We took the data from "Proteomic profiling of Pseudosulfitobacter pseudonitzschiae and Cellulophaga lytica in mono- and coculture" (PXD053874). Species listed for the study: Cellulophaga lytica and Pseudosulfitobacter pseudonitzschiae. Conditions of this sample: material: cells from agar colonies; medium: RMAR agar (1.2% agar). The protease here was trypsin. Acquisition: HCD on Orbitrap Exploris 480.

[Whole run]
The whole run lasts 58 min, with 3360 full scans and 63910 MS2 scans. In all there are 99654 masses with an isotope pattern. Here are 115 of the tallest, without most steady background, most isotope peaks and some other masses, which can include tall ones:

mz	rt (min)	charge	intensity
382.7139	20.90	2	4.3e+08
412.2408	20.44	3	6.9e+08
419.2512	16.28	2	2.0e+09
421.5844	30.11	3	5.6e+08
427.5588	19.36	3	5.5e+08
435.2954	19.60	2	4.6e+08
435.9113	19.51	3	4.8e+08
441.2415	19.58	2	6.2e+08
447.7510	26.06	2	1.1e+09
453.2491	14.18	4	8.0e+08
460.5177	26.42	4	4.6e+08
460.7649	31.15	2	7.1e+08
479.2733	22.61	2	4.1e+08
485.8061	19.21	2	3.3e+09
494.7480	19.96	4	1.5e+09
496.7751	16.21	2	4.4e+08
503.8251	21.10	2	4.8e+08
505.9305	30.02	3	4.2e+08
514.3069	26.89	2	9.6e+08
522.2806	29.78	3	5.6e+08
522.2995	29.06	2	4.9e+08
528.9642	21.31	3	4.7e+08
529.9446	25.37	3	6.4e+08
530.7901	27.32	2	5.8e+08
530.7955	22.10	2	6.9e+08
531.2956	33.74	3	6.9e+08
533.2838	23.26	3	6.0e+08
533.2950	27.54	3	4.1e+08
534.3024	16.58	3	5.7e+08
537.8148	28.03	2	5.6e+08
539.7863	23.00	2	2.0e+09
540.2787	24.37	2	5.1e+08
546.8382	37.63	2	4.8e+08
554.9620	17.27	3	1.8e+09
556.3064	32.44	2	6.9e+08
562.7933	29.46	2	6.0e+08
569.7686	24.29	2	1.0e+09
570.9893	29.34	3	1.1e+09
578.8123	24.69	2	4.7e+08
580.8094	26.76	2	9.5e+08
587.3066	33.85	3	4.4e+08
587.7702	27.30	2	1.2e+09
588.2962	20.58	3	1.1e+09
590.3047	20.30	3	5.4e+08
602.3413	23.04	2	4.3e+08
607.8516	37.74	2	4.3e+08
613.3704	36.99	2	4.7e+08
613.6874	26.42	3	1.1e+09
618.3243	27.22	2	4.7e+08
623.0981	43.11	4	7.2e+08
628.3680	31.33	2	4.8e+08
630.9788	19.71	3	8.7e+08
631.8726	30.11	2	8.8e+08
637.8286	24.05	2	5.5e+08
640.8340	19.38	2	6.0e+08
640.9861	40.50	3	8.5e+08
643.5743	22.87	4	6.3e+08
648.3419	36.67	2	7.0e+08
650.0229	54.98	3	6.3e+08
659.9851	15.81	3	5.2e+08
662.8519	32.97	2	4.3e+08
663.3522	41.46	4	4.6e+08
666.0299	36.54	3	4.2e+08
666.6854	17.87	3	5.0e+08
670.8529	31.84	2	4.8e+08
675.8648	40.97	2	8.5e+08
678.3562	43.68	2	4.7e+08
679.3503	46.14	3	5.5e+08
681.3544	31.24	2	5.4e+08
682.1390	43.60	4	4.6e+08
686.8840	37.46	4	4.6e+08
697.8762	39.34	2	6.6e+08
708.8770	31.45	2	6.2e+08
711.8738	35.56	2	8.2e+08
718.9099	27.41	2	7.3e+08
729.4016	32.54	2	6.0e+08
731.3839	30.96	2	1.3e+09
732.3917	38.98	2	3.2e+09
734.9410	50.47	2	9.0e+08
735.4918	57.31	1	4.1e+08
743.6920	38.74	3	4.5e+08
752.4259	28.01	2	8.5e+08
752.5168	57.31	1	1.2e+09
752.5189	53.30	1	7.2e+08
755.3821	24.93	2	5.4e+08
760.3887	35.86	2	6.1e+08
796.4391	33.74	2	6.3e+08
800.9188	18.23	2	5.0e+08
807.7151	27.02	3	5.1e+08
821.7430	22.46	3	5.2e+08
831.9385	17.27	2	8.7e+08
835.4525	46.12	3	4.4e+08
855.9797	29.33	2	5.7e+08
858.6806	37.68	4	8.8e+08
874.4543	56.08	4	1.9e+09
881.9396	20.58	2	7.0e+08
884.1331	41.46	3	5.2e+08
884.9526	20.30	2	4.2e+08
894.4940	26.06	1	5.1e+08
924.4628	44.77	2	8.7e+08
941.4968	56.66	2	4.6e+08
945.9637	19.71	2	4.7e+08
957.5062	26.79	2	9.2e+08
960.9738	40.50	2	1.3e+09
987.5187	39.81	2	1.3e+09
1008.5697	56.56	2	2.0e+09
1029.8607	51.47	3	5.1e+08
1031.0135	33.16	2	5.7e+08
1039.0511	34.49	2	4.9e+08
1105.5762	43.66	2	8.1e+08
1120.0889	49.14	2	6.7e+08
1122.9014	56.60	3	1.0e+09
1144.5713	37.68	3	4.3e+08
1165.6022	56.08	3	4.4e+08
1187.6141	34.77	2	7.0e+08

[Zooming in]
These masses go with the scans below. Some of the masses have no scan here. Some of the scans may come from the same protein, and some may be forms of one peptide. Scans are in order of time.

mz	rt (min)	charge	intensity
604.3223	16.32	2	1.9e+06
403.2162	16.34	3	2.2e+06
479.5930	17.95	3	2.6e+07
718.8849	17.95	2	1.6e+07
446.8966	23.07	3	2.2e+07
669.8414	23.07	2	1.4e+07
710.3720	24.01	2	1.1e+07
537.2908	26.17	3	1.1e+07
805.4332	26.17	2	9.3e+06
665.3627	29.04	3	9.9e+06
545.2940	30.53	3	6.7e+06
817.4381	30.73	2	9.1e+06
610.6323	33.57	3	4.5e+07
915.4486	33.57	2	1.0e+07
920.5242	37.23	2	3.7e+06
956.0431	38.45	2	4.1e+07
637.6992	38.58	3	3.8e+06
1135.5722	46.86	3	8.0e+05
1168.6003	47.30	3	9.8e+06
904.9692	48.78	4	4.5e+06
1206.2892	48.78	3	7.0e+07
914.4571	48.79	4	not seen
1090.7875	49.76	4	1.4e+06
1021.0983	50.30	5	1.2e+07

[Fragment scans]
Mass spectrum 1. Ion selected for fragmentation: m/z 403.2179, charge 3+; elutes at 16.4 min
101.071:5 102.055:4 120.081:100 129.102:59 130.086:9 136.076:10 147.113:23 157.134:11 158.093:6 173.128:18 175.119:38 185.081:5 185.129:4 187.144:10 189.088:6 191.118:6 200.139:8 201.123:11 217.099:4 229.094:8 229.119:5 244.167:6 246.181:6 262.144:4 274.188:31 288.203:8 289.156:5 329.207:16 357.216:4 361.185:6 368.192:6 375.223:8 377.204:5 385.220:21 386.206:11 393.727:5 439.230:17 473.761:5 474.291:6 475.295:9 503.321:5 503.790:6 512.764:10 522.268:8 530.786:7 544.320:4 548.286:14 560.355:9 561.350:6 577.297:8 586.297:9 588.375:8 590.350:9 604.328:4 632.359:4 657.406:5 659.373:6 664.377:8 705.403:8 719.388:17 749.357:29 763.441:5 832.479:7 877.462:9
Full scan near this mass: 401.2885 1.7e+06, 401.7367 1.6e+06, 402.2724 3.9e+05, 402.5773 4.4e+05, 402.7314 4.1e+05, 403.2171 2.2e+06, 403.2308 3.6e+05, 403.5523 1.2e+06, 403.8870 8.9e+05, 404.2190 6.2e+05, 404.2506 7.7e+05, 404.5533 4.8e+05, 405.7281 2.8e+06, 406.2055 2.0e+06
Match: FNNLSEKLDK, confident, 99%
What each peak is: y1 = 147.113 | y2 = 262.144 | y3 = 375.223 | y4 = 503.321 | y5 = 632.359 | y6 = 719.388 | y7 = 832.479 | y9(2+) = 530.786 | b8(2+) = 473.761 | y1-H2O = 129.102 | y1-NH3 = 130.086 | y3-H2O = 357.216 | b9-H2O(2+) = 522.268 | immonium E = 102.055 | immonium F = 120.081

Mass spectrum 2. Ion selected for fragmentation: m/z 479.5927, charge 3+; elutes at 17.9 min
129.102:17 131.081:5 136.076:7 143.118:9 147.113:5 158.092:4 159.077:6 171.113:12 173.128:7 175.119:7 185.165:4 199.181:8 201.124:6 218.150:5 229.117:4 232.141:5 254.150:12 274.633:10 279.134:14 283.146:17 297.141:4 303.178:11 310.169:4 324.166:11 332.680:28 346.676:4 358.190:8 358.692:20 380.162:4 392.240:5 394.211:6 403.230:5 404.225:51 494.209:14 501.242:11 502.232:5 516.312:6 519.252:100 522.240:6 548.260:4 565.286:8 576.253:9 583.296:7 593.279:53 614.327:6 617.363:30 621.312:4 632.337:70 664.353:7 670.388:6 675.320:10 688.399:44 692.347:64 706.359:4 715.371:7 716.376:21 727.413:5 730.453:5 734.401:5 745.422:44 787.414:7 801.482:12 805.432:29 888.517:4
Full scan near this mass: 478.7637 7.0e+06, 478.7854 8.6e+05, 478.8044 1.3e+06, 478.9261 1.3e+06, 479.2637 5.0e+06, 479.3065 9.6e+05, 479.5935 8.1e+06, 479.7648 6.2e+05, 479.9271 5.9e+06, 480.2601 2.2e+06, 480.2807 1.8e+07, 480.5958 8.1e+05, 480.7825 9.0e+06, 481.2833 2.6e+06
Match: ANGHNVVIIDTAGR, confident, 99%
What each peak is: y1 = 175.119 | y2 = 232.141 | y3 = 303.178 | y4 = 404.225 | y5 = 519.252 | y6 = 632.337 | y7 = 745.422 | b5 = 494.209 | b6 = 593.279 | b6(2+) = 297.141 | b7 = 692.347 | b7(2+) = 346.676 | b8 = 805.432 | y5-H2O = 501.242 | y6-H2O = 614.327 | y7-H2O = 727.413 | b6-NH3 = 576.253 | b7-NH3 = 675.320 | b8-H2O = 787.414 | b8-H2O(2+) = 394.211 | a2 = 158.092 | a6 = 565.286 | a7 = 664.353 | internal-ID-CO = 201.124 | internal-ID = 229.117
Apparently also in the isolation window: ASLATLNAAK [z=2] - y1 = 147.113 | b2 = 159.077 | y2 = 218.150 | y4 = 403.230 | y5 = 516.312 | y6 = 617.363 | y7 = 688.399 | y8 = 801.482 | y9 = 888.517

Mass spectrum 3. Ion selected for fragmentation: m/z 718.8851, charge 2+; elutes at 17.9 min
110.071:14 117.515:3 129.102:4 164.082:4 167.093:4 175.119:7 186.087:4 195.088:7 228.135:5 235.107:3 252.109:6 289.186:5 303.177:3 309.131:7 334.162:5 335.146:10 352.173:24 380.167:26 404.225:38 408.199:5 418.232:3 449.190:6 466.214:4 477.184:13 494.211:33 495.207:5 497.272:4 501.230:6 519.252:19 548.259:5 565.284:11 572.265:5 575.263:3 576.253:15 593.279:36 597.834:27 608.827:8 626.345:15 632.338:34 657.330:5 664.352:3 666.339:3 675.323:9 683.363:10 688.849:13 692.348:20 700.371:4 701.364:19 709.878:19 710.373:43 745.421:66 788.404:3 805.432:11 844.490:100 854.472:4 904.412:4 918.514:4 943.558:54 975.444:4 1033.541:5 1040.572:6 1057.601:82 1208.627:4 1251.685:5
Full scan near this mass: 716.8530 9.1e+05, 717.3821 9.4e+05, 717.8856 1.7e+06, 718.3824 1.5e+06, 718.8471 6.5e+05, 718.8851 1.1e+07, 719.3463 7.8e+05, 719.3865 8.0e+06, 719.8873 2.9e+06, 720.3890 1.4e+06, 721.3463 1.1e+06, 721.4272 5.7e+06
The same neutral mass as scan 2, in a different charge state and at about the same time. Recurring here: scan 2's b7, b8, y1, y3, y4, y5, y6 and y7.
Match: ANGHNVVIIDTAGR, confident, 99%
What each peak is: y1 = 175.119 | y3 = 303.177 | y4 = 404.225 | y5 = 519.252 | y6 = 632.338 | y7 = 745.421 | y8 = 844.490 | y9 = 943.558 | y10 = 1057.601 | y11(2+) = 597.834 | y12 = 1251.685 | y12(2+) = 626.345 | y13(2+) = 683.363 | b2 = 186.087 | b4 = 380.167 | b5 = 494.211 | b6 = 593.279 | b7 = 692.348 | b8 = 805.432 | b9 = 918.514 | b10 = 1033.541 | y10-NH3 = 1040.572 | b5-NH3 = 477.184 | b6-H2O = 575.263 | b6-NH3 = 576.253 | b7-NH3 = 675.323 | b8-NH3 = 788.404 | a4 = 352.173 | a5 = 466.214 | a6 = 565.284 | a7 = 664.352 | prec-H2O(2+) = 709.878 | prec-NH3(2+) = 710.373 | internal-GH-CO = 167.093 | internal-GH = 195.088 | internal-HN = 252.109 | internal-NGH = 309.131 | internal-GHNV = 408.199 | immonium H = 110.071

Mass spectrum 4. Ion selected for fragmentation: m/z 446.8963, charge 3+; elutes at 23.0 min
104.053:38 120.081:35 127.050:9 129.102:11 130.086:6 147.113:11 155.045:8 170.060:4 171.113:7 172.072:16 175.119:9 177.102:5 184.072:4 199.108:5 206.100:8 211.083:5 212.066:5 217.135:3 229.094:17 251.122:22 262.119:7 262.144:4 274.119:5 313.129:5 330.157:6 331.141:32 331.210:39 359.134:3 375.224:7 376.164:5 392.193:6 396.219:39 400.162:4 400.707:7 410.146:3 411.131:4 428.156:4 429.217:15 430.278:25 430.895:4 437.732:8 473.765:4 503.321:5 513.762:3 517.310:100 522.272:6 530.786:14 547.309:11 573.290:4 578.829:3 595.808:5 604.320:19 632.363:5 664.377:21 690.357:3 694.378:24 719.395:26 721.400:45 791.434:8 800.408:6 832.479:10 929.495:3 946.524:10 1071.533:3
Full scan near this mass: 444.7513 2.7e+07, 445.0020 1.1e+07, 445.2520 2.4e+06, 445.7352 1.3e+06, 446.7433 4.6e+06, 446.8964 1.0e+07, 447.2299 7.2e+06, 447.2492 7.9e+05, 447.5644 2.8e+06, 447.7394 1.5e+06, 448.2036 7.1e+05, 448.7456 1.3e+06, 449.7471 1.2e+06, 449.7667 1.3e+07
Compared with scan 1, this peptide measures about 131.04 Da heavier. Shared peaks include that scan's y1, y3, y4, y5, y6, y7 and y9(2+).
Match: MFNNLSEKLDK, confident, 99%
What each peak is: y1 = 147.113 | y3 = 375.224 | y4 = 503.321 | y5 = 632.363 | y6 = 719.395 | y7 = 832.479 | y8 = 946.524 | y8(2+) = 473.765 | y9(2+) = 530.786 | y10(2+) = 604.320 | y1-H2O = 129.102 | y1-NH3 = 130.086 | y8-NH3 = 929.495 | y9-NH3(2+) = 522.272 | y10-NH3(2+) = 595.808 | a2 = 251.122 | internal-FNN = 376.164 | immonium M = 104.053 | immonium F = 120.081

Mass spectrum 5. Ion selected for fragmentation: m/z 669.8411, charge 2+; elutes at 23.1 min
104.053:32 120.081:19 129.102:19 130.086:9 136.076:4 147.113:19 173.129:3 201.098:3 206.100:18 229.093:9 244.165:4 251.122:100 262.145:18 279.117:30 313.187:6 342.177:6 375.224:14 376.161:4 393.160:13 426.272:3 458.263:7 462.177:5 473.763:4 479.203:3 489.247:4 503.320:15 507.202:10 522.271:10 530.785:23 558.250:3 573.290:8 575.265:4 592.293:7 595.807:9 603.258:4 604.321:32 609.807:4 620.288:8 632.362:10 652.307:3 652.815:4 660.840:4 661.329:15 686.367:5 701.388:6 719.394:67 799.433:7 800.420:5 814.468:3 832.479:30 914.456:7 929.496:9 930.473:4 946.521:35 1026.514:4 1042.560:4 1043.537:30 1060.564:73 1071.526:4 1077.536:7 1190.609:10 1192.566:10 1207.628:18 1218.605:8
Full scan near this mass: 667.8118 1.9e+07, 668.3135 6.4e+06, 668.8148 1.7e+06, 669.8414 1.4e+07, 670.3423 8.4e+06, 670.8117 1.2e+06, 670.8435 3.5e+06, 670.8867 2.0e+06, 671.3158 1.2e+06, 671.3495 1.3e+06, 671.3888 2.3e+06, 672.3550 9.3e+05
The same neutral mass as scan 4, in a different charge state and at about the same time. The peaks in common include that scan's y4, y5, y6, y7, y8, y8(2+), y9(2+) and y10(2+).
Match: MFNNLSEKLDK, confident, 99%
What each peak is: y1 = 147.113 | y3 = 375.224 | y4 = 503.320 | y5 = 632.362 | y6 = 719.394 | y7 = 832.479 | y8 = 946.521 | y8(2+) = 473.763 | y9 = 1060.564 | y9(2+) = 530.785 | y10 = 1207.628 | y10(2+) = 604.321 | b2 = 279.117 | b3 = 393.160 | b4 = 507.202 | b5 = 620.288 | b9 = 1077.536 | b10 = 1192.566 | y1-H2O = 129.102 | y1-NH3 = 130.086 | y6-H2O = 701.388 | y7-H2O = 814.468 | y8-NH3 = 929.496 | y9-H2O = 1042.560 | y9-NH3 = 1043.537 | y9-NH3(2+) = 522.271 | y10-NH3 = 1190.609 | y10-NH3(2+) = 595.807 | b5-NH3 = 603.258 | a2 = 251.122 | a5 = 592.293 | prec-H2O(2+) = 660.840 | prec-NH3(2+) = 661.329 | internal-NN-CO = 201.098 | internal-NN = 229.093 | internal-NNL = 342.177 | internal-FNN = 376.161 | internal-LSEK = 458.263 | internal-FNNL = 489.247 | immonium M = 104.053 | immonium F = 120.081

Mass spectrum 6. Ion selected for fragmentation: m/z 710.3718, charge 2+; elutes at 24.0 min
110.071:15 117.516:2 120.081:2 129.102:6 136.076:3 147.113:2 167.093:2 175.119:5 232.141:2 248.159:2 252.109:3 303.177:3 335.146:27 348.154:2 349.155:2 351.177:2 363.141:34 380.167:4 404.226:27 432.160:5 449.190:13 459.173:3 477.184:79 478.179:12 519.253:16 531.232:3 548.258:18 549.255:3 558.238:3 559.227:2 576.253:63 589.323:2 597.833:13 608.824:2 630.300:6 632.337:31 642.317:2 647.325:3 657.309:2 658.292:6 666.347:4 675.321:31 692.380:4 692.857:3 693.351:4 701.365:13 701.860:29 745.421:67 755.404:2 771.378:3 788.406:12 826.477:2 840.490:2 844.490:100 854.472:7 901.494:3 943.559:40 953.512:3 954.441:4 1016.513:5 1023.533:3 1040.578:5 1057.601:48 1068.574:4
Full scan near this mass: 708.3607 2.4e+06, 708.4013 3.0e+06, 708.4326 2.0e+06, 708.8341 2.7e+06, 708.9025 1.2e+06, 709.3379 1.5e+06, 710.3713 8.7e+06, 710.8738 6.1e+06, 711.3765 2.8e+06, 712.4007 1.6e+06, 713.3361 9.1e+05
Compared with scan 3, this peptide measures about 17.03 Da lighter. Recurring here: scan 3's y4, y5, y6, y7, y8, y9, y10 and y11(2+). Shifted by that mass: that scan's b4 to 363.141, b5 to 477.184, b6 to 576.253, b7 to 675.321, b8 to 788.406.
Match: AN[Ammonia-loss]GHNVVIIDTAGR, leaning, 70%
What each peak is: y1 = 175.119 | y2 = 232.141 | y3 = 303.177 | y4 = 404.226 | y5 = 519.253 | y6 = 632.337 | y7 = 745.421 | y8 = 844.490 | y9 = 943.559 | y10 = 1057.601 | y11(2+) = 597.833 | b4 = 363.141 | b5 = 477.184 | b6 = 576.253 | b7 = 675.321 | b8 = 788.406 | b9 = 901.494 | b10 = 1016.513 | y8-H2O = 826.477 | y10-NH3 = 1040.578 | y11-NH3(2+) = 589.323 | b5-H2O = 459.173 | b6-H2O = 558.238 | b6-NH3 = 559.227 | b7-H2O = 657.309 | b7-NH3 = 658.292 | b8-NH3 = 771.378 | a4 = 335.146 | a5 = 449.190 | a6 = 548.258 | a7 = 647.325 | prec-H2O(2+) = 701.365 | prec-NH3(2+) = 701.860 | internal-HN = 252.109 | internal-HNV = 351.177 | immonium H = 110.071

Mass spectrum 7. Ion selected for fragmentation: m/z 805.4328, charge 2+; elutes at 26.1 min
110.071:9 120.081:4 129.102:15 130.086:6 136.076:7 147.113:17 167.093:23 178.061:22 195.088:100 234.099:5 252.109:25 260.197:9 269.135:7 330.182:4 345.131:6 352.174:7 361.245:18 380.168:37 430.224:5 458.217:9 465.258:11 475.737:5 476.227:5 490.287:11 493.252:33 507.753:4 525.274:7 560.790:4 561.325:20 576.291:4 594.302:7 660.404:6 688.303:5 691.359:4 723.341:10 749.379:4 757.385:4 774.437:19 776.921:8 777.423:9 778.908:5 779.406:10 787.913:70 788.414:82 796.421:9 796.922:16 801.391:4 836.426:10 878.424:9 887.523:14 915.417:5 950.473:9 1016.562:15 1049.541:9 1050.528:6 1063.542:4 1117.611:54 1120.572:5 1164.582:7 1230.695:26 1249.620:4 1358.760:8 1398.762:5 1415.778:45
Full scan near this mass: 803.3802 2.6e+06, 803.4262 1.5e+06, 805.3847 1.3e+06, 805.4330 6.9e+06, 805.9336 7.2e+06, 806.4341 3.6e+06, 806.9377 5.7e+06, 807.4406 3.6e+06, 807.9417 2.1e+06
Match: GHGQITEINVAETLK, confident, 99%
What each peak is: y1 = 147.113 | y2 = 260.197 | y3 = 361.245 | y4 = 490.287 | y5 = 561.325 | y7 = 774.437 | y8 = 887.523 | y9 = 1016.562 | y10 = 1117.611 | y11 = 1230.695 | y12 = 1358.760 | y13 = 1415.778 | y14(2+) = 776.921 | b2 = 195.088 | b3 = 252.109 | b4 = 380.168 | b5 = 493.252 | b6 = 594.302 | b7 = 723.341 | b8 = 836.426 | b9 = 950.473 | b9(2+) = 475.737 | b10 = 1049.541 | b10(2+) = 525.274 | b11 = 1120.572 | b11(2+) = 560.790 | b12 = 1249.620 | y1-H2O = 129.102 | y1-NH3 = 130.086 | b3-H2O = 234.099 | b5-NH3 = 476.227 | b6-H2O = 576.291 | a2 = 167.093 | a4 = 352.174 | a5 = 465.258 | prec-H2O(2+) = 796.421 | prec-NH3(2+) = 796.922 | immonium H = 110.071 | y14(2+) M+1 = 777.423

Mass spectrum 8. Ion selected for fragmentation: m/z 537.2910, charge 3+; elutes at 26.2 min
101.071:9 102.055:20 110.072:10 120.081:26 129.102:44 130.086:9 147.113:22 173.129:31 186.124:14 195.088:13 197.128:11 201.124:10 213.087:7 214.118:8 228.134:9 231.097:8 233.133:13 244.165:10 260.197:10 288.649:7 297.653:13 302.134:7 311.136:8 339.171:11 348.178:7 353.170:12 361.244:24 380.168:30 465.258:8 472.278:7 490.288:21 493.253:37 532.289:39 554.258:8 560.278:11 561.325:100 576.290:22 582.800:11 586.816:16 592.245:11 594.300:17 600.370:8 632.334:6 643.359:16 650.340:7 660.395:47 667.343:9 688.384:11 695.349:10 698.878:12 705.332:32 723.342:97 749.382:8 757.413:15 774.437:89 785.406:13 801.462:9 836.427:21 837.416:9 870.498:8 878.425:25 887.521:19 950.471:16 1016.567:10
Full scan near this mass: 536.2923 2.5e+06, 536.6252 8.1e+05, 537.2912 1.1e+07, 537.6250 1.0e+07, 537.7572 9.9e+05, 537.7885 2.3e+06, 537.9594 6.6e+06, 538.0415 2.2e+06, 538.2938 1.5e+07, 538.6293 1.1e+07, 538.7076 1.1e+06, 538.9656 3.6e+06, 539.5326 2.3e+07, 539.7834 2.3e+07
Same neutral mass as scan 7, in a different charge state and at about the same time. Recurring here: that scan's y1, y2, y3, y4, y5, y7, y8 and y9.
Match: GHGQITEINVAETLK, confident, 99%
What each peak is: y1 = 147.113 | y2 = 260.197 | y3 = 361.244 | y4 = 490.288 | y5 = 561.325 | y6 = 660.395 | y7 = 774.437 | y8 = 887.521 | y9 = 1016.567 | b2 = 195.088 | b4 = 380.168 | b5 = 493.253 | b6 = 594.300 | b6(2+) = 297.653 | b7 = 723.342 | b8 = 836.427 | b9 = 950.471 | y1-H2O = 129.102 | y1-NH3 = 130.086 | y4-H2O = 472.278 | y7-NH3 = 757.413 | y8-NH3 = 870.498 | b6-H2O = 576.290 | b6-H2O(2+) = 288.649 | b7-H2O = 705.332 | b7-H2O(2+) = 353.170 | a5 = 465.258 | a7 = 695.349 | internal-NV-CO = 186.124 | internal-TE-H2O = 213.087 | internal-NV = 214.118 | internal-IN = 228.134 | internal-TE = 231.097 | internal-AET = 302.134 | immonium Q = 101.071 | immonium E = 102.055 | immonium H = 110.072

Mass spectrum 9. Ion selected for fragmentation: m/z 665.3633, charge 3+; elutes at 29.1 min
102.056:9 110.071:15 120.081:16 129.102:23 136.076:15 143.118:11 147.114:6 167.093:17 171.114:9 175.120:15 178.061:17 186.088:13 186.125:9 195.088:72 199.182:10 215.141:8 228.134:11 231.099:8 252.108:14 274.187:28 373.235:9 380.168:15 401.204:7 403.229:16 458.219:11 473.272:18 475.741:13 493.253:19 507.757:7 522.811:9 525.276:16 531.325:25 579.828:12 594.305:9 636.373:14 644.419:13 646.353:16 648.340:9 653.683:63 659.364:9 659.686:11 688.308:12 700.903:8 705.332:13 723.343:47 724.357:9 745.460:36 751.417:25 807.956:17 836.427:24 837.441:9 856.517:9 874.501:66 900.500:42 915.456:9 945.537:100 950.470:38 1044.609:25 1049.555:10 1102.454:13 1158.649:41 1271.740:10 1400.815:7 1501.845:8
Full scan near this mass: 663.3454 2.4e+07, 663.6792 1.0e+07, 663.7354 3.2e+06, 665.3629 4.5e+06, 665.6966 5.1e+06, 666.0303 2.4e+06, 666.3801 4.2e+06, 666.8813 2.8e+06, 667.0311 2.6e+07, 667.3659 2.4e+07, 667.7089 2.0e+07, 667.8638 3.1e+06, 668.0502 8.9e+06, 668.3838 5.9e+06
Against scan 8, this peptide measures about 384.22 Da heavier. Shared peaks include scan 8's b2, b4, b5, b6, b7, b8 and b9. Moved by the same mass: that scan's y1 to 531.325 (y4 here), y2 to 644.419 (y5 here), y3 to 745.460 (y6 here), y4 to 874.501 (y7 here), y5 to 945.537 (y8 here).
Match: GHGQITEINVAETLKEVR, confident, 99%
What each peak is: y1 = 175.120 | y2 = 274.187 | y3 = 403.229 | y4 = 531.325 | y5 = 644.419 | y6 = 745.460 | y6(2+) = 373.235 | y7 = 874.501 | y8 = 945.537 | y8(2+) = 473.272 | y9 = 1044.609 | y9(2+) = 522.811 | y10 = 1158.649 | y10(2+) = 579.828 | y11 = 1271.740 | y11(2+) = 636.373 | y13 = 1501.845 | y13(2+) = 751.417 | y14(2+) = 807.956 | y16(2+) = 900.500 | y17(3+) = 646.353 | b2 = 195.088 | b3 = 252.108 | b4 = 380.168 | b5 = 493.253 | b6 = 594.305 | b7 = 723.343 | b8 = 836.427 | b9 = 950.470 | b9(2+) = 475.741 | b10(2+) = 525.276 | b7-H2O = 705.332 | a2 = 167.093 | prec-H2O(3+) = 659.364 | prec-NH3(3+) = 659.686 | internal-VA-CO = 143.118 | internal-VA = 171.114 | internal-GQ = 186.088 | internal-IT = 215.141 | internal-IN = 228.134 | internal-TE = 231.099 | internal-VAET = 401.204 | immonium E = 102.056 | immonium H = 110.071

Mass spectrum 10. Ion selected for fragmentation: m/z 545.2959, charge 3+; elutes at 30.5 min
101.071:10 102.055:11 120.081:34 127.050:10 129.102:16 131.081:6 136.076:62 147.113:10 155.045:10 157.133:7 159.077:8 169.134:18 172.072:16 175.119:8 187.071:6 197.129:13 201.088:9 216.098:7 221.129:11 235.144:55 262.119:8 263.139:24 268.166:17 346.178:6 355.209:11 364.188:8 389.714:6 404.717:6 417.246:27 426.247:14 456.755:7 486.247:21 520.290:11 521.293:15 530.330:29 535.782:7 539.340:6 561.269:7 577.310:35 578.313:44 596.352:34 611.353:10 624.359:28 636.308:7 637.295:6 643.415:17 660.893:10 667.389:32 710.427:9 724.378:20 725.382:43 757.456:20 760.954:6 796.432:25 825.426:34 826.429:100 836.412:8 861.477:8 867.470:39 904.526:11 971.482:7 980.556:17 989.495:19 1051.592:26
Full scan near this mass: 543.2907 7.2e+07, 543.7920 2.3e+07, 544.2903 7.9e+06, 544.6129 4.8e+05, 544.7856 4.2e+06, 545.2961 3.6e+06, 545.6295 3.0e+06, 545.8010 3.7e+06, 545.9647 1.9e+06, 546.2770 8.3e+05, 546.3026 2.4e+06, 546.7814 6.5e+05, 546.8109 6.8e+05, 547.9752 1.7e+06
Match: GNTNPVAIAEAGIAHAK, confident, 99%
What each peak is: y1 = 147.113 | y3 = 355.209 | y4 = 426.247 | y6 = 596.352 | y7 = 667.389 | y8 = 796.432 | y9 = 867.470 | y10 = 980.556 | y11 = 1051.592 | y13(2+) = 624.359 | b2 = 172.072 | y1-H2O = 129.102 | y8-H2O(2+) = 389.714 | b2-NH3 = 155.045 | b7-H2O = 636.308 | b7-NH3 = 637.295 | internal-PVA = 268.166 | immonium E = 102.055
Apparently also in the isolation window: VYTFGPTFR [z=2] - y1 = 175.119 | b2 = 263.139 | b3 = 364.188 | y4 = 520.290 | y5 = 577.310 | y6 = 724.378 | y7 = 825.426

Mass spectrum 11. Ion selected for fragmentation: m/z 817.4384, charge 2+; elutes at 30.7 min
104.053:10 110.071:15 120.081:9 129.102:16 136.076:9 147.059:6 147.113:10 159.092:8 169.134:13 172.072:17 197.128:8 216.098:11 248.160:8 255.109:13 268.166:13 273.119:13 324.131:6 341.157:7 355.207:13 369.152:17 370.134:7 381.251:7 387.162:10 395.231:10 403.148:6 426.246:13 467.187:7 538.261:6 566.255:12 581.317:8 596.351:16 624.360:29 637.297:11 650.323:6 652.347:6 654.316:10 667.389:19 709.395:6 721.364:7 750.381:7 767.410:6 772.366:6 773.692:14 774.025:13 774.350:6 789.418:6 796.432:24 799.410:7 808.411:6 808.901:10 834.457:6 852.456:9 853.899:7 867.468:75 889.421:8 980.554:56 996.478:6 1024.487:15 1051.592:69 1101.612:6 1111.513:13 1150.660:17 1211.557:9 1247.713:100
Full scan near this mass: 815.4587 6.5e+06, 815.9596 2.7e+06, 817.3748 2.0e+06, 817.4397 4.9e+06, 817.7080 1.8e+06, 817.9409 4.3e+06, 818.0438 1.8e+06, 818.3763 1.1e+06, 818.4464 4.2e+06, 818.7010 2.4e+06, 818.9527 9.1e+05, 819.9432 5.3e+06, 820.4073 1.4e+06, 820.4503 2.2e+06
The same neutral mass as scan 10, in a different charge state and at about the same time. Shared peaks include that scan's y4, y6, y7, y8, y9, y10, y11 and y13(2+).
Match: GNTNPVAIAEAGIAHAK, confident, 99%
What each peak is: y1 = 147.113 | y3 = 355.207 | y4 = 426.246 | y6 = 596.351 | y7 = 667.389 | y8 = 796.432 | y9 = 867.468 | y10 = 980.554 | y11 = 1051.592 | y12 = 1150.660 | y13 = 1247.713 | y13(2+) = 624.360 | b2 = 172.072 | b3 = 273.119 | b4 = 387.162 | b7 = 654.316 | b8 = 767.410 | y1-H2O = 129.102 | b3-H2O = 255.109 | b4-H2O = 369.152 | b4-NH3 = 370.134 | b5-NH3 = 467.187 | b6-NH3 = 566.255 | b7-NH3 = 637.297 | b8-NH3 = 750.381 | internal-PV-CO = 169.134 | internal-PV = 197.128 | internal-NT = 216.098 | internal-PVA = 268.166 | internal-PVAI = 381.251 | immonium H = 110.071

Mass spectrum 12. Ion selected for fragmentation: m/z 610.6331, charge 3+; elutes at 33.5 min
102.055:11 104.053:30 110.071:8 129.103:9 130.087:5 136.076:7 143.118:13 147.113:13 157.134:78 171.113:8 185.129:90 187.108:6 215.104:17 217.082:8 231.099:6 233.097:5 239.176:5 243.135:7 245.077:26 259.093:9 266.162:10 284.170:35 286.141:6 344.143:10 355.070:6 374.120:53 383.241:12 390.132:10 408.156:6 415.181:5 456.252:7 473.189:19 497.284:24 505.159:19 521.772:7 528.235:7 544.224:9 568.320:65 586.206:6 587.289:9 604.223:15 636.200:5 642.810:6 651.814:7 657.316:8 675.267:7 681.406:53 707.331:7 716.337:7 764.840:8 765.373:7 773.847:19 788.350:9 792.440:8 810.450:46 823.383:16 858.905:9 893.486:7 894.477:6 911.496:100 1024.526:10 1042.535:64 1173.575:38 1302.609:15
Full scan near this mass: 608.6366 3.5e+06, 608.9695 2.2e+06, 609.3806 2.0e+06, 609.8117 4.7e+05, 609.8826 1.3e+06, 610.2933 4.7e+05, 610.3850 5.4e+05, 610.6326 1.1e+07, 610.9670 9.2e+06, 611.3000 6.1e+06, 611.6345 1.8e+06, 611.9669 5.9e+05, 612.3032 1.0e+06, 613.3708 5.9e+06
Match: LAVDEEMMTEIANVHK, confident, 99%
What each peak is: y1 = 147.113 | y2 = 284.170 | y3 = 383.241 | y4 = 497.284 | y5 = 568.320 | y6 = 681.406 | y7 = 810.450 | y8 = 911.496 | y8(2+) = 456.252 | y9 = 1042.535 | y9(2+) = 521.772 | y10 = 1173.575 | y10(2+) = 587.289 | y11 = 1302.609 | y11(2+) = 651.814 | y12(2+) = 716.337 | y13(2+) = 773.847 | y14(2+) = 823.383 | y15(2+) = 858.905 | b2 = 185.129 | b6 = 657.316 | b7 = 788.350 | y1-H2O = 129.103 | y1-NH3 = 130.087 | y2-H2O = 266.162 | y7-H2O = 792.440 | y8-H2O = 893.486 | y8-NH3 = 894.477 | y9-H2O = 1024.526 | y11-H2O(2+) = 642.810 | y12-H2O(2+) = 707.331 | y13-H2O(2+) = 764.840 | a2 = 157.134 | internal-AV-CO = 143.118 | internal-AV = 171.113 | internal-VD-CO = 187.108 | internal-VD = 215.104 | internal-DE-CO = 217.082 | internal-TE = 231.099 | internal-MT = 233.097 | internal-EI = 243.135 | internal-DE = 245.077 | internal-EE = 259.093 | internal-AVD = 286.141 | internal-DEE = 374.120 | internal-EEM = 390.132 | internal-AVDE = 415.181 | internal-VDEE = 473.189 | internal-DEEM = 505.159 | immonium E = 102.055 | immonium M = 104.053 | immonium H = 110.071

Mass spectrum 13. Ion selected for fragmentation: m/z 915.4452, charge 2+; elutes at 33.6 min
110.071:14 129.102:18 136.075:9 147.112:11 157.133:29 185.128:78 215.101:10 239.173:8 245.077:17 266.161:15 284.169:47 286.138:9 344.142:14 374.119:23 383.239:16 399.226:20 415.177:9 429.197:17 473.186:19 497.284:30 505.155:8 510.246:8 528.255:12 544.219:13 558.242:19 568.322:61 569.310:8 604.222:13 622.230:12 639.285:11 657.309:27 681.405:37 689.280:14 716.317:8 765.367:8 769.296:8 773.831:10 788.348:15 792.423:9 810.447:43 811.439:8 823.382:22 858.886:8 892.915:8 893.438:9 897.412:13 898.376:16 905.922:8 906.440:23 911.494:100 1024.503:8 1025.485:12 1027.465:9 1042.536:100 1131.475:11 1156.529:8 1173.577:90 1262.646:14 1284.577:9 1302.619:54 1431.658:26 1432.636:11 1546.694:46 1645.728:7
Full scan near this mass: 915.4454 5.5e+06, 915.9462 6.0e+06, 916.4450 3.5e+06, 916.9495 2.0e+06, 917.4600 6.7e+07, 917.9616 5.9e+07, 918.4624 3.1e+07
Same neutral mass as scan 12, in a different charge state and at about the same time. The peaks in common include that scan's y5, y6, y7, y8, y9, y10, y11 and y14(2+).
Match: LAVDEEMMTEIANVHK, confident, 99%
What each peak is: y1 = 147.112 | y2 = 284.169 | y3 = 383.239 | y4 = 497.284 | y5 = 568.322 | y6 = 681.405 | y7 = 810.447 | y8 = 911.494 | y9 = 1042.536 | y10 = 1173.577 | y11 = 1302.619 | y12 = 1431.658 | y14(2+) = 823.382 | b2 = 185.128 | b4 = 399.226 | b6 = 657.309 | b7 = 788.348 | y1-H2O = 129.102 | y2-H2O = 266.161 | b10-H2O = 1131.475 | a2 = 157.133 | prec-H2O(2+) = 906.440 | internal-VD = 215.101 | internal-DE = 245.077 | internal-AVD = 286.138 | internal-VDE = 344.142 | internal-DEE = 374.119 | internal-VDEE = 473.186 | immonium H = 110.071

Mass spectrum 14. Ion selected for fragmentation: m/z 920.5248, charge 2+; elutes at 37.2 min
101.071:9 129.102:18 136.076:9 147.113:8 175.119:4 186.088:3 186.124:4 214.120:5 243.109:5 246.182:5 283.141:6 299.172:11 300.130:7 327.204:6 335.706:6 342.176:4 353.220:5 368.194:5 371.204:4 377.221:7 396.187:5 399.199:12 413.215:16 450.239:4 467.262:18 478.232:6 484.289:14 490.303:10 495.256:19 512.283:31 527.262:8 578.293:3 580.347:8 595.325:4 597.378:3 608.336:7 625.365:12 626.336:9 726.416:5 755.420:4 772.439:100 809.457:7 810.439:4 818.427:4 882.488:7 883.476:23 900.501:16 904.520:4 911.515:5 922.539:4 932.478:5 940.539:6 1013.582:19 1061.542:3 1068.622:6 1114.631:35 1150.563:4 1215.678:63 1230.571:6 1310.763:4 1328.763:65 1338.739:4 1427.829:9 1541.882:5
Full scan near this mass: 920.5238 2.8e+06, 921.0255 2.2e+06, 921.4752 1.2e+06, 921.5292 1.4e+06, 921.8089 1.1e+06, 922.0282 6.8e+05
Match: LGQNVLTTLQPGQLMVK, confident, 99%
What each peak is: y1 = 147.113 | y2 = 246.182 | y3 = 377.221 | y4 = 490.303 | y7 = 772.439 | y8 = 900.501 | y9 = 1013.582 | y10 = 1114.631 | y11 = 1215.678 | y11(2+) = 608.336 | y12 = 1328.763 | y13 = 1427.829 | y14 = 1541.882 | b3 = 299.172 | b4 = 413.215 | b5 = 512.283 | b6 = 625.365 | b7 = 726.416 | b9 = 940.539 | y1-H2O = 129.102 | y7-NH3 = 755.420 | y8-NH3 = 883.476 | y12-H2O = 1310.763 | b4-NH3 = 396.187 | b5-NH3 = 495.256 | b8-H2O = 809.457 | b8-NH3 = 810.439 | b9-H2O = 922.539 | a5 = 484.289 | prec-H2O(2+) = 911.515 | internal-GQ = 186.088 | internal-NV-CO = 186.124 | internal-NV = 214.120 | internal-QN = 243.109 | internal-QPG = 283.141 | internal-GQN = 300.130 | internal-NVL = 327.204 | internal-QNV = 342.176 | internal-GQNV = 399.199 | internal-PGQLM = 527.262 | internal-PGQLMV = 626.336 | immonium Q = 101.071

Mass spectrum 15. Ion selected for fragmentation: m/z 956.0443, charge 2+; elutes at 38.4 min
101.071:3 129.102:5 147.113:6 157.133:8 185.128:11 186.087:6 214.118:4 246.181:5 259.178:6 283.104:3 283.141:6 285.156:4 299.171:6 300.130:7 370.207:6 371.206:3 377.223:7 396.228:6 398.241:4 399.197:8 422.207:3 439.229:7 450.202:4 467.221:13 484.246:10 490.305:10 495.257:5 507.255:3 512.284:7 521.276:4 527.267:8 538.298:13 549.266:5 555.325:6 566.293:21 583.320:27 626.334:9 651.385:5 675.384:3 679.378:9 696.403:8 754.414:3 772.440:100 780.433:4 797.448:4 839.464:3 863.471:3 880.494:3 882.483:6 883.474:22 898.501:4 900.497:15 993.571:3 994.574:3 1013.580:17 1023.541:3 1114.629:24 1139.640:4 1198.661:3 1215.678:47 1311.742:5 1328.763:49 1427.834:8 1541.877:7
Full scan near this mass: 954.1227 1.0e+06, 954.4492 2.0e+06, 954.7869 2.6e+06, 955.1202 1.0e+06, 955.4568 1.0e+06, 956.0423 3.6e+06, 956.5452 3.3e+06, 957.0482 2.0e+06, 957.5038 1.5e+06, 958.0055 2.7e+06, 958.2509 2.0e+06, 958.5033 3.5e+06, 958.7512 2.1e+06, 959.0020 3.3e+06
Relative to scan 14, this peptide measures about 71.04 Da heavier. Recurring here: that scan's y7, y8, y9, y10, y11, y12, y13 and y14. Moved by the same mass: that scan's b3 to 370.207 (b4 here), b4 to 484.246 (b5 here), b5 to 583.320 (b6 here), b6 to 696.403 (b7 here), b7 to 797.448 (b8 here).
Match: ALGQNVLTTLQPGQLMVK, confident, 99%
What each peak is: y1 = 147.113 | y2 = 246.181 | y3 = 377.223 | y4 = 490.305 | y6 = 675.384 | y7 = 772.440 | y8 = 900.497 | y9 = 1013.580 | y10 = 1114.629 | y11 = 1215.678 | y12 = 1328.763 | y13 = 1427.834 | y14 = 1541.877 | b2 = 185.128 | b4 = 370.207 | b5 = 484.246 | b6 = 583.320 | b7 = 696.403 | b8 = 797.448 | b9 = 898.501 | b11 = 1139.640 | y1-H2O = 129.102 | y8-NH3 = 883.474 | y11-NH3 = 1198.661 | y12-NH3 = 1311.742 | b5-NH3 = 467.221 | b6-NH3 = 566.293 | b7-NH3 = 679.378 | b8-NH3 = 780.433 | b9-H2O = 880.494 | b10-H2O = 993.571 | a2 = 157.133 | a6 = 555.325 | internal-GQ = 186.087 | internal-NV = 214.118 | internal-QPG = 283.141 | internal-LGQ = 299.171 | internal-GQN = 300.130 | internal-GQNV = 399.197 | internal-PGQLM = 527.267 | internal-PGQLMV = 626.334 | immonium Q = 101.071 | b10-H2O M+1 = 994.574

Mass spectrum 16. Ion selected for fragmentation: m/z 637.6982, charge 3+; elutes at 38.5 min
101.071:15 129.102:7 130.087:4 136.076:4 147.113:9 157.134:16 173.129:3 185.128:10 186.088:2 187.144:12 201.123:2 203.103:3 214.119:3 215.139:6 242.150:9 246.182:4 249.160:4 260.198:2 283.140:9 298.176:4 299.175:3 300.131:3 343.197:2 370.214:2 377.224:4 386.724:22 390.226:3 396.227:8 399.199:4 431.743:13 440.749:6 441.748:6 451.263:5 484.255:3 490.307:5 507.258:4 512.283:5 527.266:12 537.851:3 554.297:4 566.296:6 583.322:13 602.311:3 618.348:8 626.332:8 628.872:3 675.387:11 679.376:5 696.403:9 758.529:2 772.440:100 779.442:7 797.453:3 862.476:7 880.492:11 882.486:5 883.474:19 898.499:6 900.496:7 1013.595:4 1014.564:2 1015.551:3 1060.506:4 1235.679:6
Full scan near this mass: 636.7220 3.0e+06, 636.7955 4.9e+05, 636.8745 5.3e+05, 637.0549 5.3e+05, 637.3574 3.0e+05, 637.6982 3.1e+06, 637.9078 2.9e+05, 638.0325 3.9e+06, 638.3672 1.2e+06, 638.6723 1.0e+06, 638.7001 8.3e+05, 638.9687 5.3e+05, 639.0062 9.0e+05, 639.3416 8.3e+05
The same neutral mass as scan 15, at another charge and at about the same time. Shared peaks include scan 15's y1, y2, y3, y4, y6, y7, y8 and y9.
Match: ALGQNVLTTLQPGQLMVK, confident, 99%
What each peak is: y1 = 147.113 | y2 = 246.182 | y3 = 377.224 | y4 = 490.307 | y6 = 675.387 | y7 = 772.440 | y7(2+) = 386.724 | y8 = 900.496 | y9 = 1013.595 | b2 = 185.128 | b3 = 242.150 | b4 = 370.214 | b5 = 484.255 | b6 = 583.322 | b7 = 696.403 | b8 = 797.453 | b9 = 898.499 | y1-H2O = 129.102 | y1-NH3 = 130.087 | y8-NH3 = 883.474 | b6-NH3 = 566.296 | b7-NH3 = 679.376 | b8-H2O = 779.442 | b9-H2O = 880.492 | a2 = 157.134 | internal-GQ = 186.088 | internal-LT-CO = 187.144 | internal-TT = 203.103 | internal-NV = 214.119 | internal-LT = 215.139 | internal-QPG = 283.140 | internal-GQN = 300.131 | internal-TLQ = 343.197 | internal-LQPG = 396.227 | internal-GQNV = 399.199 | internal-PGQLM = 527.266 | internal-PGQLMV = 626.332 | immonium Q = 101.071

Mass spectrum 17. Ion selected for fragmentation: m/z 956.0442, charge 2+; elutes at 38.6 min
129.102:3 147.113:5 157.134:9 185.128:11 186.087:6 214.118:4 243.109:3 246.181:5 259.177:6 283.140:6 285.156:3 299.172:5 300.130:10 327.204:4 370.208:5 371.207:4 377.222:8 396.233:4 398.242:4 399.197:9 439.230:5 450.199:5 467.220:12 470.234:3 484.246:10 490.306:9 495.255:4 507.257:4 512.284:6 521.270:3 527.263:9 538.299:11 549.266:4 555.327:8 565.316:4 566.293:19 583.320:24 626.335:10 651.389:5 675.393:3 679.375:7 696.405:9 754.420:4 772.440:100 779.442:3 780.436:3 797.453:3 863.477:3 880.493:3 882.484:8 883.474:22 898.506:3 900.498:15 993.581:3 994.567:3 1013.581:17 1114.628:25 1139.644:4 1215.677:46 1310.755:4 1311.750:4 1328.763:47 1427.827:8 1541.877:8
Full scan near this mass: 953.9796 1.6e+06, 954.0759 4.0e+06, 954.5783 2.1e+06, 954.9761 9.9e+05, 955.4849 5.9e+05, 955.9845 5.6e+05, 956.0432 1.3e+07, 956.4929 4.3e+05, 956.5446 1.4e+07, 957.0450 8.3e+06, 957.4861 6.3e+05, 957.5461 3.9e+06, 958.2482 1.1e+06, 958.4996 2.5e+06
Same precursor as scan 15 and at about the same time. Recurring here: that scan's y7, y8, y9, y10, y11, y12, y13 and y14.
Match: ALGQNVLTTLQPGQLMVK, confident, 99%
What each peak is: y1 = 147.113 | y2 = 246.181 | y3 = 377.222 | y4 = 490.306 | y6 = 675.393 | y7 = 772.440 | y8 = 900.498 | y9 = 1013.581 | y10 = 1114.628 | y11 = 1215.677 | y12 = 1328.763 | y13 = 1427.827 | y14 = 1541.877 | b2 = 185.128 | b4 = 370.208 | b6 = 583.320 | b7 = 696.405 | b8 = 797.453 | b9 = 898.506 | b11 = 1139.644 | y1-H2O = 129.102 | y8-NH3 = 883.474 | y12-H2O = 1310.755 | b6-NH3 = 566.293 | b7-NH3 = 679.375 | b8-H2O = 779.442 | b9-H2O = 880.493 | b10-H2O = 993.581 | b10-NH3 = 994.567 | a2 = 157.134 | a6 = 555.327 | internal-GQ = 186.087 | internal-NV = 214.118 | internal-QN = 243.109 | internal-QPG = 283.140 | internal-LGQ = 299.172 | internal-GQN = 300.130 | internal-NVL = 327.204 | internal-GQNV = 399.197 | internal-PGQLM = 527.263 | internal-PGQLMV = 626.335 | y12-H2O M+1 = 1311.750

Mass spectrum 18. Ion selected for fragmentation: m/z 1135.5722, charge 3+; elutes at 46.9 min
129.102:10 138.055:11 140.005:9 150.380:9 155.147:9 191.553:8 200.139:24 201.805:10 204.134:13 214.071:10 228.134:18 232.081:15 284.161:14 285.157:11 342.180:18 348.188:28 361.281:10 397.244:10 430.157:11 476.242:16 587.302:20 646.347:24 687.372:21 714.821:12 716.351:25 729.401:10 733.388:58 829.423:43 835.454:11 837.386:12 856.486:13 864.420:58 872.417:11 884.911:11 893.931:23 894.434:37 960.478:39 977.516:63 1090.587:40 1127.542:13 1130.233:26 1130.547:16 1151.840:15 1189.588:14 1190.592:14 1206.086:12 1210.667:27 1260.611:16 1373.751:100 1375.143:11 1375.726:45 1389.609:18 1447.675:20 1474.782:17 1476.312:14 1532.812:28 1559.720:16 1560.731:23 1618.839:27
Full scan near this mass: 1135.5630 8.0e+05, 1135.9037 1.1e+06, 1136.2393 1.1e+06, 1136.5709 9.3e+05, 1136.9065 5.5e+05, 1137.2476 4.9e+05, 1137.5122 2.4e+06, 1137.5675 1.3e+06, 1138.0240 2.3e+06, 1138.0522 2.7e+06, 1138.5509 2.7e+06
Match: KDELTELMGGDAEGINLSGTPSVILMSGLQGSGK, confident, 99%
What each peak is: y2 = 204.134 | y4 = 348.188 | y5 = 476.242 | y7 = 646.347 | y8 = 733.388 | y9 = 864.420 | y10 = 977.516 | y11 = 1090.587 | y14 = 1373.751 | y14(2+) = 687.372 | y15 = 1474.782 | y17 = 1618.839 | b5 = 587.302 | b6 = 716.351 | b7 = 829.423 | b8 = 960.478 | b13 = 1389.609 | b15 = 1559.720 | b16(2+) = 837.386 | b17(2+) = 893.931 | y1-H2O = 129.102 | y15-NH3(2+) = 729.401 | b14-H2O(2+) = 714.821 | b17-H2O(2+) = 884.911 | b24-NH3(2+) = 1206.086 | internal-IN-CO = 200.139 | internal-IN = 228.134 | internal-PSV = 284.161 | internal-GIN = 285.157 | internal-PSVI = 397.244 | b17(2+) M+1 = 894.434 | b15 M+1 = 1560.731

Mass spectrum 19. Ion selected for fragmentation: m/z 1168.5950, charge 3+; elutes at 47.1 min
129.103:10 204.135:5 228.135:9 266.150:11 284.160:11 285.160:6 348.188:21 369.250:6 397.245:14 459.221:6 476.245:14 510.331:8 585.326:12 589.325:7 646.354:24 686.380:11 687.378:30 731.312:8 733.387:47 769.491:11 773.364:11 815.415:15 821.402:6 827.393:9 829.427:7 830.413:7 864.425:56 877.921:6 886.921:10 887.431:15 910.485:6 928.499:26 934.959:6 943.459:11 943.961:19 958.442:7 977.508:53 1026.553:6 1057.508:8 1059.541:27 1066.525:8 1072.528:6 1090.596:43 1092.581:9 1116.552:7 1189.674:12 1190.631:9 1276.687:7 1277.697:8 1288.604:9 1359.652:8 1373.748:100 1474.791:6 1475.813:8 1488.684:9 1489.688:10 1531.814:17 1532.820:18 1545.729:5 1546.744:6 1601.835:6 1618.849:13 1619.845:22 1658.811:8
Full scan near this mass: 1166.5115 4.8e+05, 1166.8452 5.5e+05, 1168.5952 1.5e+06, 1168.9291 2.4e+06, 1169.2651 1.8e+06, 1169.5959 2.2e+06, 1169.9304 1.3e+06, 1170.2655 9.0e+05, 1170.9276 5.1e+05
Relative to scan 18, this peptide measures about 99.07 Da heavier. The peaks in common include scan 18's y8, y9, y10, y11, y14, y14(2+), y15 and y17. Moved by the same mass: that scan's b5 to 686.380 (b6 here), b6 to 815.415 (b7 here), b7 to 928.499 (b8 here), b8 to 1059.541 (b9 here), b13 to 1488.684 (b14 here).
Match: VKDELTELMGGDAEGINLSGTPSVILMSGLQGSGK, confident, 99%
What each peak is: y2 = 204.135 | y4 = 348.188 | y5 = 476.245 | y6 = 589.325 | y7 = 646.354 | y8 = 733.387 | y9 = 864.425 | y10 = 977.508 | y11 = 1090.596 | y12 = 1189.674 | y13 = 1276.687 | y14 = 1373.748 | y14(2+) = 687.378 | y15 = 1474.791 | y16 = 1531.814 | y17 = 1618.849 | b5 = 585.326 | b6 = 686.380 | b7 = 815.415 | b8 = 928.499 | b9 = 1059.541 | b10 = 1116.552 | b12 = 1288.604 | b13 = 1359.652 | b14 = 1488.684 | b15 = 1545.729 | b15(2+) = 773.364 | b16 = 1658.811 | b17(2+) = 886.921 | b18(2+) = 943.459 | y1-H2O = 129.103 | y5-NH3 = 459.221 | y17-NH3 = 1601.835 | b5-H2O(2+) = 284.160 | b8-H2O = 910.485 | b16-NH3(2+) = 821.402 | b17-H2O(2+) = 877.921 | b18-NH3(2+) = 934.959 | b21-NH3(2+) = 1057.508 | internal-IN = 228.135 | internal-PSVI = 397.245 | internal-PSVIL = 510.331 | b17(2+) M+1 = 887.431 | b18(2+) M+1 = 943.961 | y13 M+1 = 1277.697 | b14 M+1 = 1489.688 | y16 M+1 = 1532.820 | b15 M+1 = 1546.744 | y17 M+1 = 1619.845

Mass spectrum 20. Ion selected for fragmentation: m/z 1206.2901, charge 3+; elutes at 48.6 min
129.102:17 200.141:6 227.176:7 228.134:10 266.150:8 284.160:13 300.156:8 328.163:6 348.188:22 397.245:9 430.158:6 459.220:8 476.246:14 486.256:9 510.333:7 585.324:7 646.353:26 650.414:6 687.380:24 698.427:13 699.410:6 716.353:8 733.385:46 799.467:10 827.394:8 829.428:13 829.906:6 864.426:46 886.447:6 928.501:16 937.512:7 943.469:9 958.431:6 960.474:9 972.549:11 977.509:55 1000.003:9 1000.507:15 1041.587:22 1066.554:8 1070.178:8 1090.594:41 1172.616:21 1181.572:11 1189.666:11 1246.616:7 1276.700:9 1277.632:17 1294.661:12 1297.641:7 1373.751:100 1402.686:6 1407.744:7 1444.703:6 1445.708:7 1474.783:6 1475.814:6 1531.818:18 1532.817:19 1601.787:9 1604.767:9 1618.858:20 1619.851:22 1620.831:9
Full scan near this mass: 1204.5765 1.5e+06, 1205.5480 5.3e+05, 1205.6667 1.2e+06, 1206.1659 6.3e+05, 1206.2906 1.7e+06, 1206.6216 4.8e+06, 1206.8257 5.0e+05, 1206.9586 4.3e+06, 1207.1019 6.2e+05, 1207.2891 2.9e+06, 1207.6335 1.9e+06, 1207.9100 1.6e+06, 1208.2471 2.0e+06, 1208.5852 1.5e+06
Relative to scan 19, this peptide measures about 113.09 Da heavier. The peaks in common include scan 19's y11, y12, y13, y14, y14(2+), y15, y16 and y17. Shifted by that mass: scan 19's b6 to 799.467 (b7 here), b7 to 928.501 (b8 here), b8 to 1041.587 (b9 here), b9 to 1172.616 (b10 here), b14 to 1601.787 (b15 here).
Match: LVKDELTELMGGDAEGINLSGTPSVILMSGLQGSGK, confident, 99%
What each peak is: y4 = 348.188 | y5 = 476.246 | y7 = 646.353 | y8 = 733.385 | y9 = 864.426 | y10 = 977.509 | y11 = 1090.594 | y12 = 1189.666 | y13 = 1276.700 | y14 = 1373.751 | y14(2+) = 687.380 | y15 = 1474.783 | y16 = 1531.818 | y17 = 1618.858 | b5 = 585.324 | b7 = 799.467 | b8 = 928.501 | b9 = 1041.587 | b10 = 1172.616 | b15 = 1601.787 | b16(2+) = 829.906 | b17(2+) = 886.447 | b18(2+) = 943.469 | b19(2+) = 1000.003 | y1-H2O = 129.102 | y5-NH3 = 459.220 | y8-NH3 = 716.353 | y10-NH3 = 960.474 | b5-H2O(2+) = 284.160 | internal-IN-CO = 200.141 | internal-IN = 228.134 | internal-EGI = 300.156 | internal-PSVI = 397.245 | internal-KDEL = 486.256 | internal-PSVIL = 510.333 | b19(2+) M+1 = 1000.507 | y16 M+1 = 1532.817 | y17 M+1 = 1619.851
Apparently also in the isolation window: LLLEPVNLLILDEPTNHLDLK [z=2] - b2 = 227.176 | y8 = 937.512 | y9 = 1066.554 | y11 = 1294.661 | y12 = 1407.744

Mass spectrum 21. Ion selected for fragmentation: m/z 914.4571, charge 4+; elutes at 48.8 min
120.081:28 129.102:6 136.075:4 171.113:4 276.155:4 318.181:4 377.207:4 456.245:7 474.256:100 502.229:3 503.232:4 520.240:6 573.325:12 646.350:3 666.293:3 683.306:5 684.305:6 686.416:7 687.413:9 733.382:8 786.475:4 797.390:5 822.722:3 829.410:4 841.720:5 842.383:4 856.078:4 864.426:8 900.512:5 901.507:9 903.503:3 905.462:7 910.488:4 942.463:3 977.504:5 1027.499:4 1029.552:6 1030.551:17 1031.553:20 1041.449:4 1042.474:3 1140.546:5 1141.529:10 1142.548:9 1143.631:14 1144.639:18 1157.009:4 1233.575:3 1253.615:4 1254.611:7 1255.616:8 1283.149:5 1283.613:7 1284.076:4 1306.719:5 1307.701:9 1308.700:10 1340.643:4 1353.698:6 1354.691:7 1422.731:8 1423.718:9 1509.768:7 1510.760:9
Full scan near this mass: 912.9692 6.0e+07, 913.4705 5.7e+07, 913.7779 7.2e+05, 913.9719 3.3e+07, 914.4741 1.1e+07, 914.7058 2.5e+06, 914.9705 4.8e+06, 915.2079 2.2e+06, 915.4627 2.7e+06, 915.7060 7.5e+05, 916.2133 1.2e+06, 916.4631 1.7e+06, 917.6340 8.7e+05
Match: none found

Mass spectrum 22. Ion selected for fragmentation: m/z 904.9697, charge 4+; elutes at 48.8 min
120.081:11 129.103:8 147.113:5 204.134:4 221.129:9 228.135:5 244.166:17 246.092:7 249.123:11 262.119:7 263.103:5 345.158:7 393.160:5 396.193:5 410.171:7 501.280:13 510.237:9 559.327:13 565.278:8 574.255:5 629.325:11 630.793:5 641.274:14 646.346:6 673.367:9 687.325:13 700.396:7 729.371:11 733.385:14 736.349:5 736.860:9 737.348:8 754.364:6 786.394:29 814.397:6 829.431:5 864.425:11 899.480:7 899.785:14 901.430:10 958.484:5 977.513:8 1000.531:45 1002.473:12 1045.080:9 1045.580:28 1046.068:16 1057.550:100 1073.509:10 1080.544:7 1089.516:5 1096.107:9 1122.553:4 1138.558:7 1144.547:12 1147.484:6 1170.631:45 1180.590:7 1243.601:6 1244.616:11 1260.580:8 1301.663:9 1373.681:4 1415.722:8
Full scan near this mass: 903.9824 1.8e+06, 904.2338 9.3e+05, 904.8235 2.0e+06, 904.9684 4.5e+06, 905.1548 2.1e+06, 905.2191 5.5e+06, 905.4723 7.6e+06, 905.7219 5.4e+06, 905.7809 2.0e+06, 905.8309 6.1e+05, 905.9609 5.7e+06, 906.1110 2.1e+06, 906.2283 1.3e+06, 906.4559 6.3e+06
The same neutral mass as scan 20, at another charge and at about the same time. Shared peaks include that scan's y7, y8, y9 and y10.
Match: LVKDELTELMGGDAEGINLSGTPSVILMSGLQGSGK, tentative, 60%
What each peak is: y1 = 147.113 | y2 = 204.134 | y7 = 646.346 | y8 = 733.385 | y9 = 864.425 | y10 = 977.513 | b14(2+) = 736.860 | b22(2+) = 1122.553 | y1-H2O = 129.103 | y7-NH3 = 629.325
Apparently also in the isolation window: TFFNMLGPMVNPAFPK [z=2] - y2 = 244.166 | b2 = 249.123 | b3 = 396.193 | b4 = 510.237 | y5 = 559.327 | b5 = 641.274 | y6 = 673.367 | b6 = 754.364 | y9 = 1000.531 | y10 = 1057.550 | y11 = 1170.631 | y13 = 1415.722

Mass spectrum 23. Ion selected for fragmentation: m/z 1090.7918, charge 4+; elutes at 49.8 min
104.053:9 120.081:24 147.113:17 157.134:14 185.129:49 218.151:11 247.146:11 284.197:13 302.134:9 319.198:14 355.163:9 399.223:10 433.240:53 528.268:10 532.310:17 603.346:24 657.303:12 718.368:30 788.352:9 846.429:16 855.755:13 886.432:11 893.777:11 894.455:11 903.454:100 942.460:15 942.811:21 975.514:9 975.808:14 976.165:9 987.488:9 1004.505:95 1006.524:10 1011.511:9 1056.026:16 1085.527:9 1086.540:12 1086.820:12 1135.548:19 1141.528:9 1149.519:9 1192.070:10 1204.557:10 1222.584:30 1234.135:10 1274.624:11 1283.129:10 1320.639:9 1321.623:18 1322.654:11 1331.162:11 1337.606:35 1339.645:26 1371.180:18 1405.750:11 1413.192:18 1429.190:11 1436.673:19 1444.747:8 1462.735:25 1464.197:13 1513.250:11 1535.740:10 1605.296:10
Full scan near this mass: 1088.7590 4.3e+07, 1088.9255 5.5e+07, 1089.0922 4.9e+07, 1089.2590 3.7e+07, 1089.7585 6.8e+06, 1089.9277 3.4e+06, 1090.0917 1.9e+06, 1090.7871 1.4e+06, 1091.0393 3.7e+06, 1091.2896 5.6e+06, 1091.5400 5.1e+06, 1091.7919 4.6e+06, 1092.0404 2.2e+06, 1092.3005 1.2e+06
Compared with scan 12, the neutral mass is about 2530.26 Da heavier. Recurring here: that scan's b2, b6, b7 and y1.
Match: LAVDEEMMTEIANVHKAINPQETLFVVDSMTGQDAVNTAK, confident, 99%
What each peak is: y1 = 147.113 | y2 = 218.151 | y3 = 319.198 | y4 = 433.240 | y5 = 532.310 | y6 = 603.346 | y7 = 718.368 | y8 = 846.429 | y9 = 903.454 | y10 = 1004.505 | y11 = 1135.548 | y12 = 1222.584 | y13 = 1337.606 | y14 = 1436.673 | y15 = 1535.740 | b2 = 185.129 | b3 = 284.197 | b4 = 399.223 | b5 = 528.268 | b6 = 657.303 | b7 = 788.352 | b23(2+) = 1283.129 | b23(3+) = 855.755 | b24(2+) = 1339.645 | b25(2+) = 1413.192 | b25(3+) = 942.460 | b26(2+) = 1462.735 | y9-NH3 = 886.432 | y10-NH3 = 987.488 | y12-H2O = 1204.557 | b23-NH3(2+) = 1274.624 | b24-NH3(2+) = 1331.162 | a2 = 157.134 | prec-NH3(4+) = 1086.540 | internal-FV = 247.146 | internal-VDS = 302.134 | internal-PQE = 355.163 | immonium M = 104.053 | immonium F = 120.081

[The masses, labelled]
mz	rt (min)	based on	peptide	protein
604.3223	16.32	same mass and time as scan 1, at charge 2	FNNLSEKLDK	ffh
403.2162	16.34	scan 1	FNNLSEKLDK	ffh
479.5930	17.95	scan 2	ANGHNVVIIDTAGR	ffh
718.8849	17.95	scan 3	ANGHNVVIIDTAGR	ffh
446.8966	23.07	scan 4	MFNNLSEKLDK	ffh
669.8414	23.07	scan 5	MFNNLSEKLDK	ffh
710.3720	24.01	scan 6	AN[Ammonia-loss]GHNVVIIDTAGR (uncertain)	ffh, if the peptide is right
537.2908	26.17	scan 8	GHGQITEINVAETLK	ffh
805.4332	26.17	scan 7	GHGQITEINVAETLK	ffh
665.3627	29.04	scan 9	GHGQITEINVAETLKEVR	ffh
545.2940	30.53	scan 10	GNTNPVAIAEAGIAHAK	ffh
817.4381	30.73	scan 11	GNTNPVAIAEAGIAHAK	ffh
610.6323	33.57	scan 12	LAVDEEMMTEIANVHK	ffh
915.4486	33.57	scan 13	LAVDEEMMTEIANVHK	ffh
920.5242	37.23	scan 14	LGQNVLTTLQPGQLMVK	ffh
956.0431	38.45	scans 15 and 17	ALGQNVLTTLQPGQLMVK	ffh
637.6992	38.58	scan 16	ALGQNVLTTLQPGQLMVK	ffh
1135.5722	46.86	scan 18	KDELTELMGGDAEGINLSGTPSVILMSGLQGSGK	ffh
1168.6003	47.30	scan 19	VKDELTELMGGDAEGINLSGTPSVILMSGLQGSGK	ffh
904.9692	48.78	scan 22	LVKDELTELMGGDAEGINLSGTPSVILMSGLQGSGK (uncertain)	ffh, if the peptide is right
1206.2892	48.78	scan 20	LVKDELTELMGGDAEGINLSGTPSVILMSGLQGSGK	ffh
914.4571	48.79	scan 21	no label	-
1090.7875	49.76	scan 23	LAVDEEMMTEIANVHKAINPQETLFVVDSMTGQDAVNTAK	ffh
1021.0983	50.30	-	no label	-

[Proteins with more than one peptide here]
- Scans 1, 2, 3, 4, 5, 7, 8, 9, 10, 11, 12, 13, 14, 15, 16, 17, 18, 19, 20 and 23: 13 peptides of Signal recognition particle protein (ffh, F0RF31). These scans cover residues 1-11, 18-35, 59-112 and 163-233 of its 446 residues. Scans 6 and 22 may belong here too.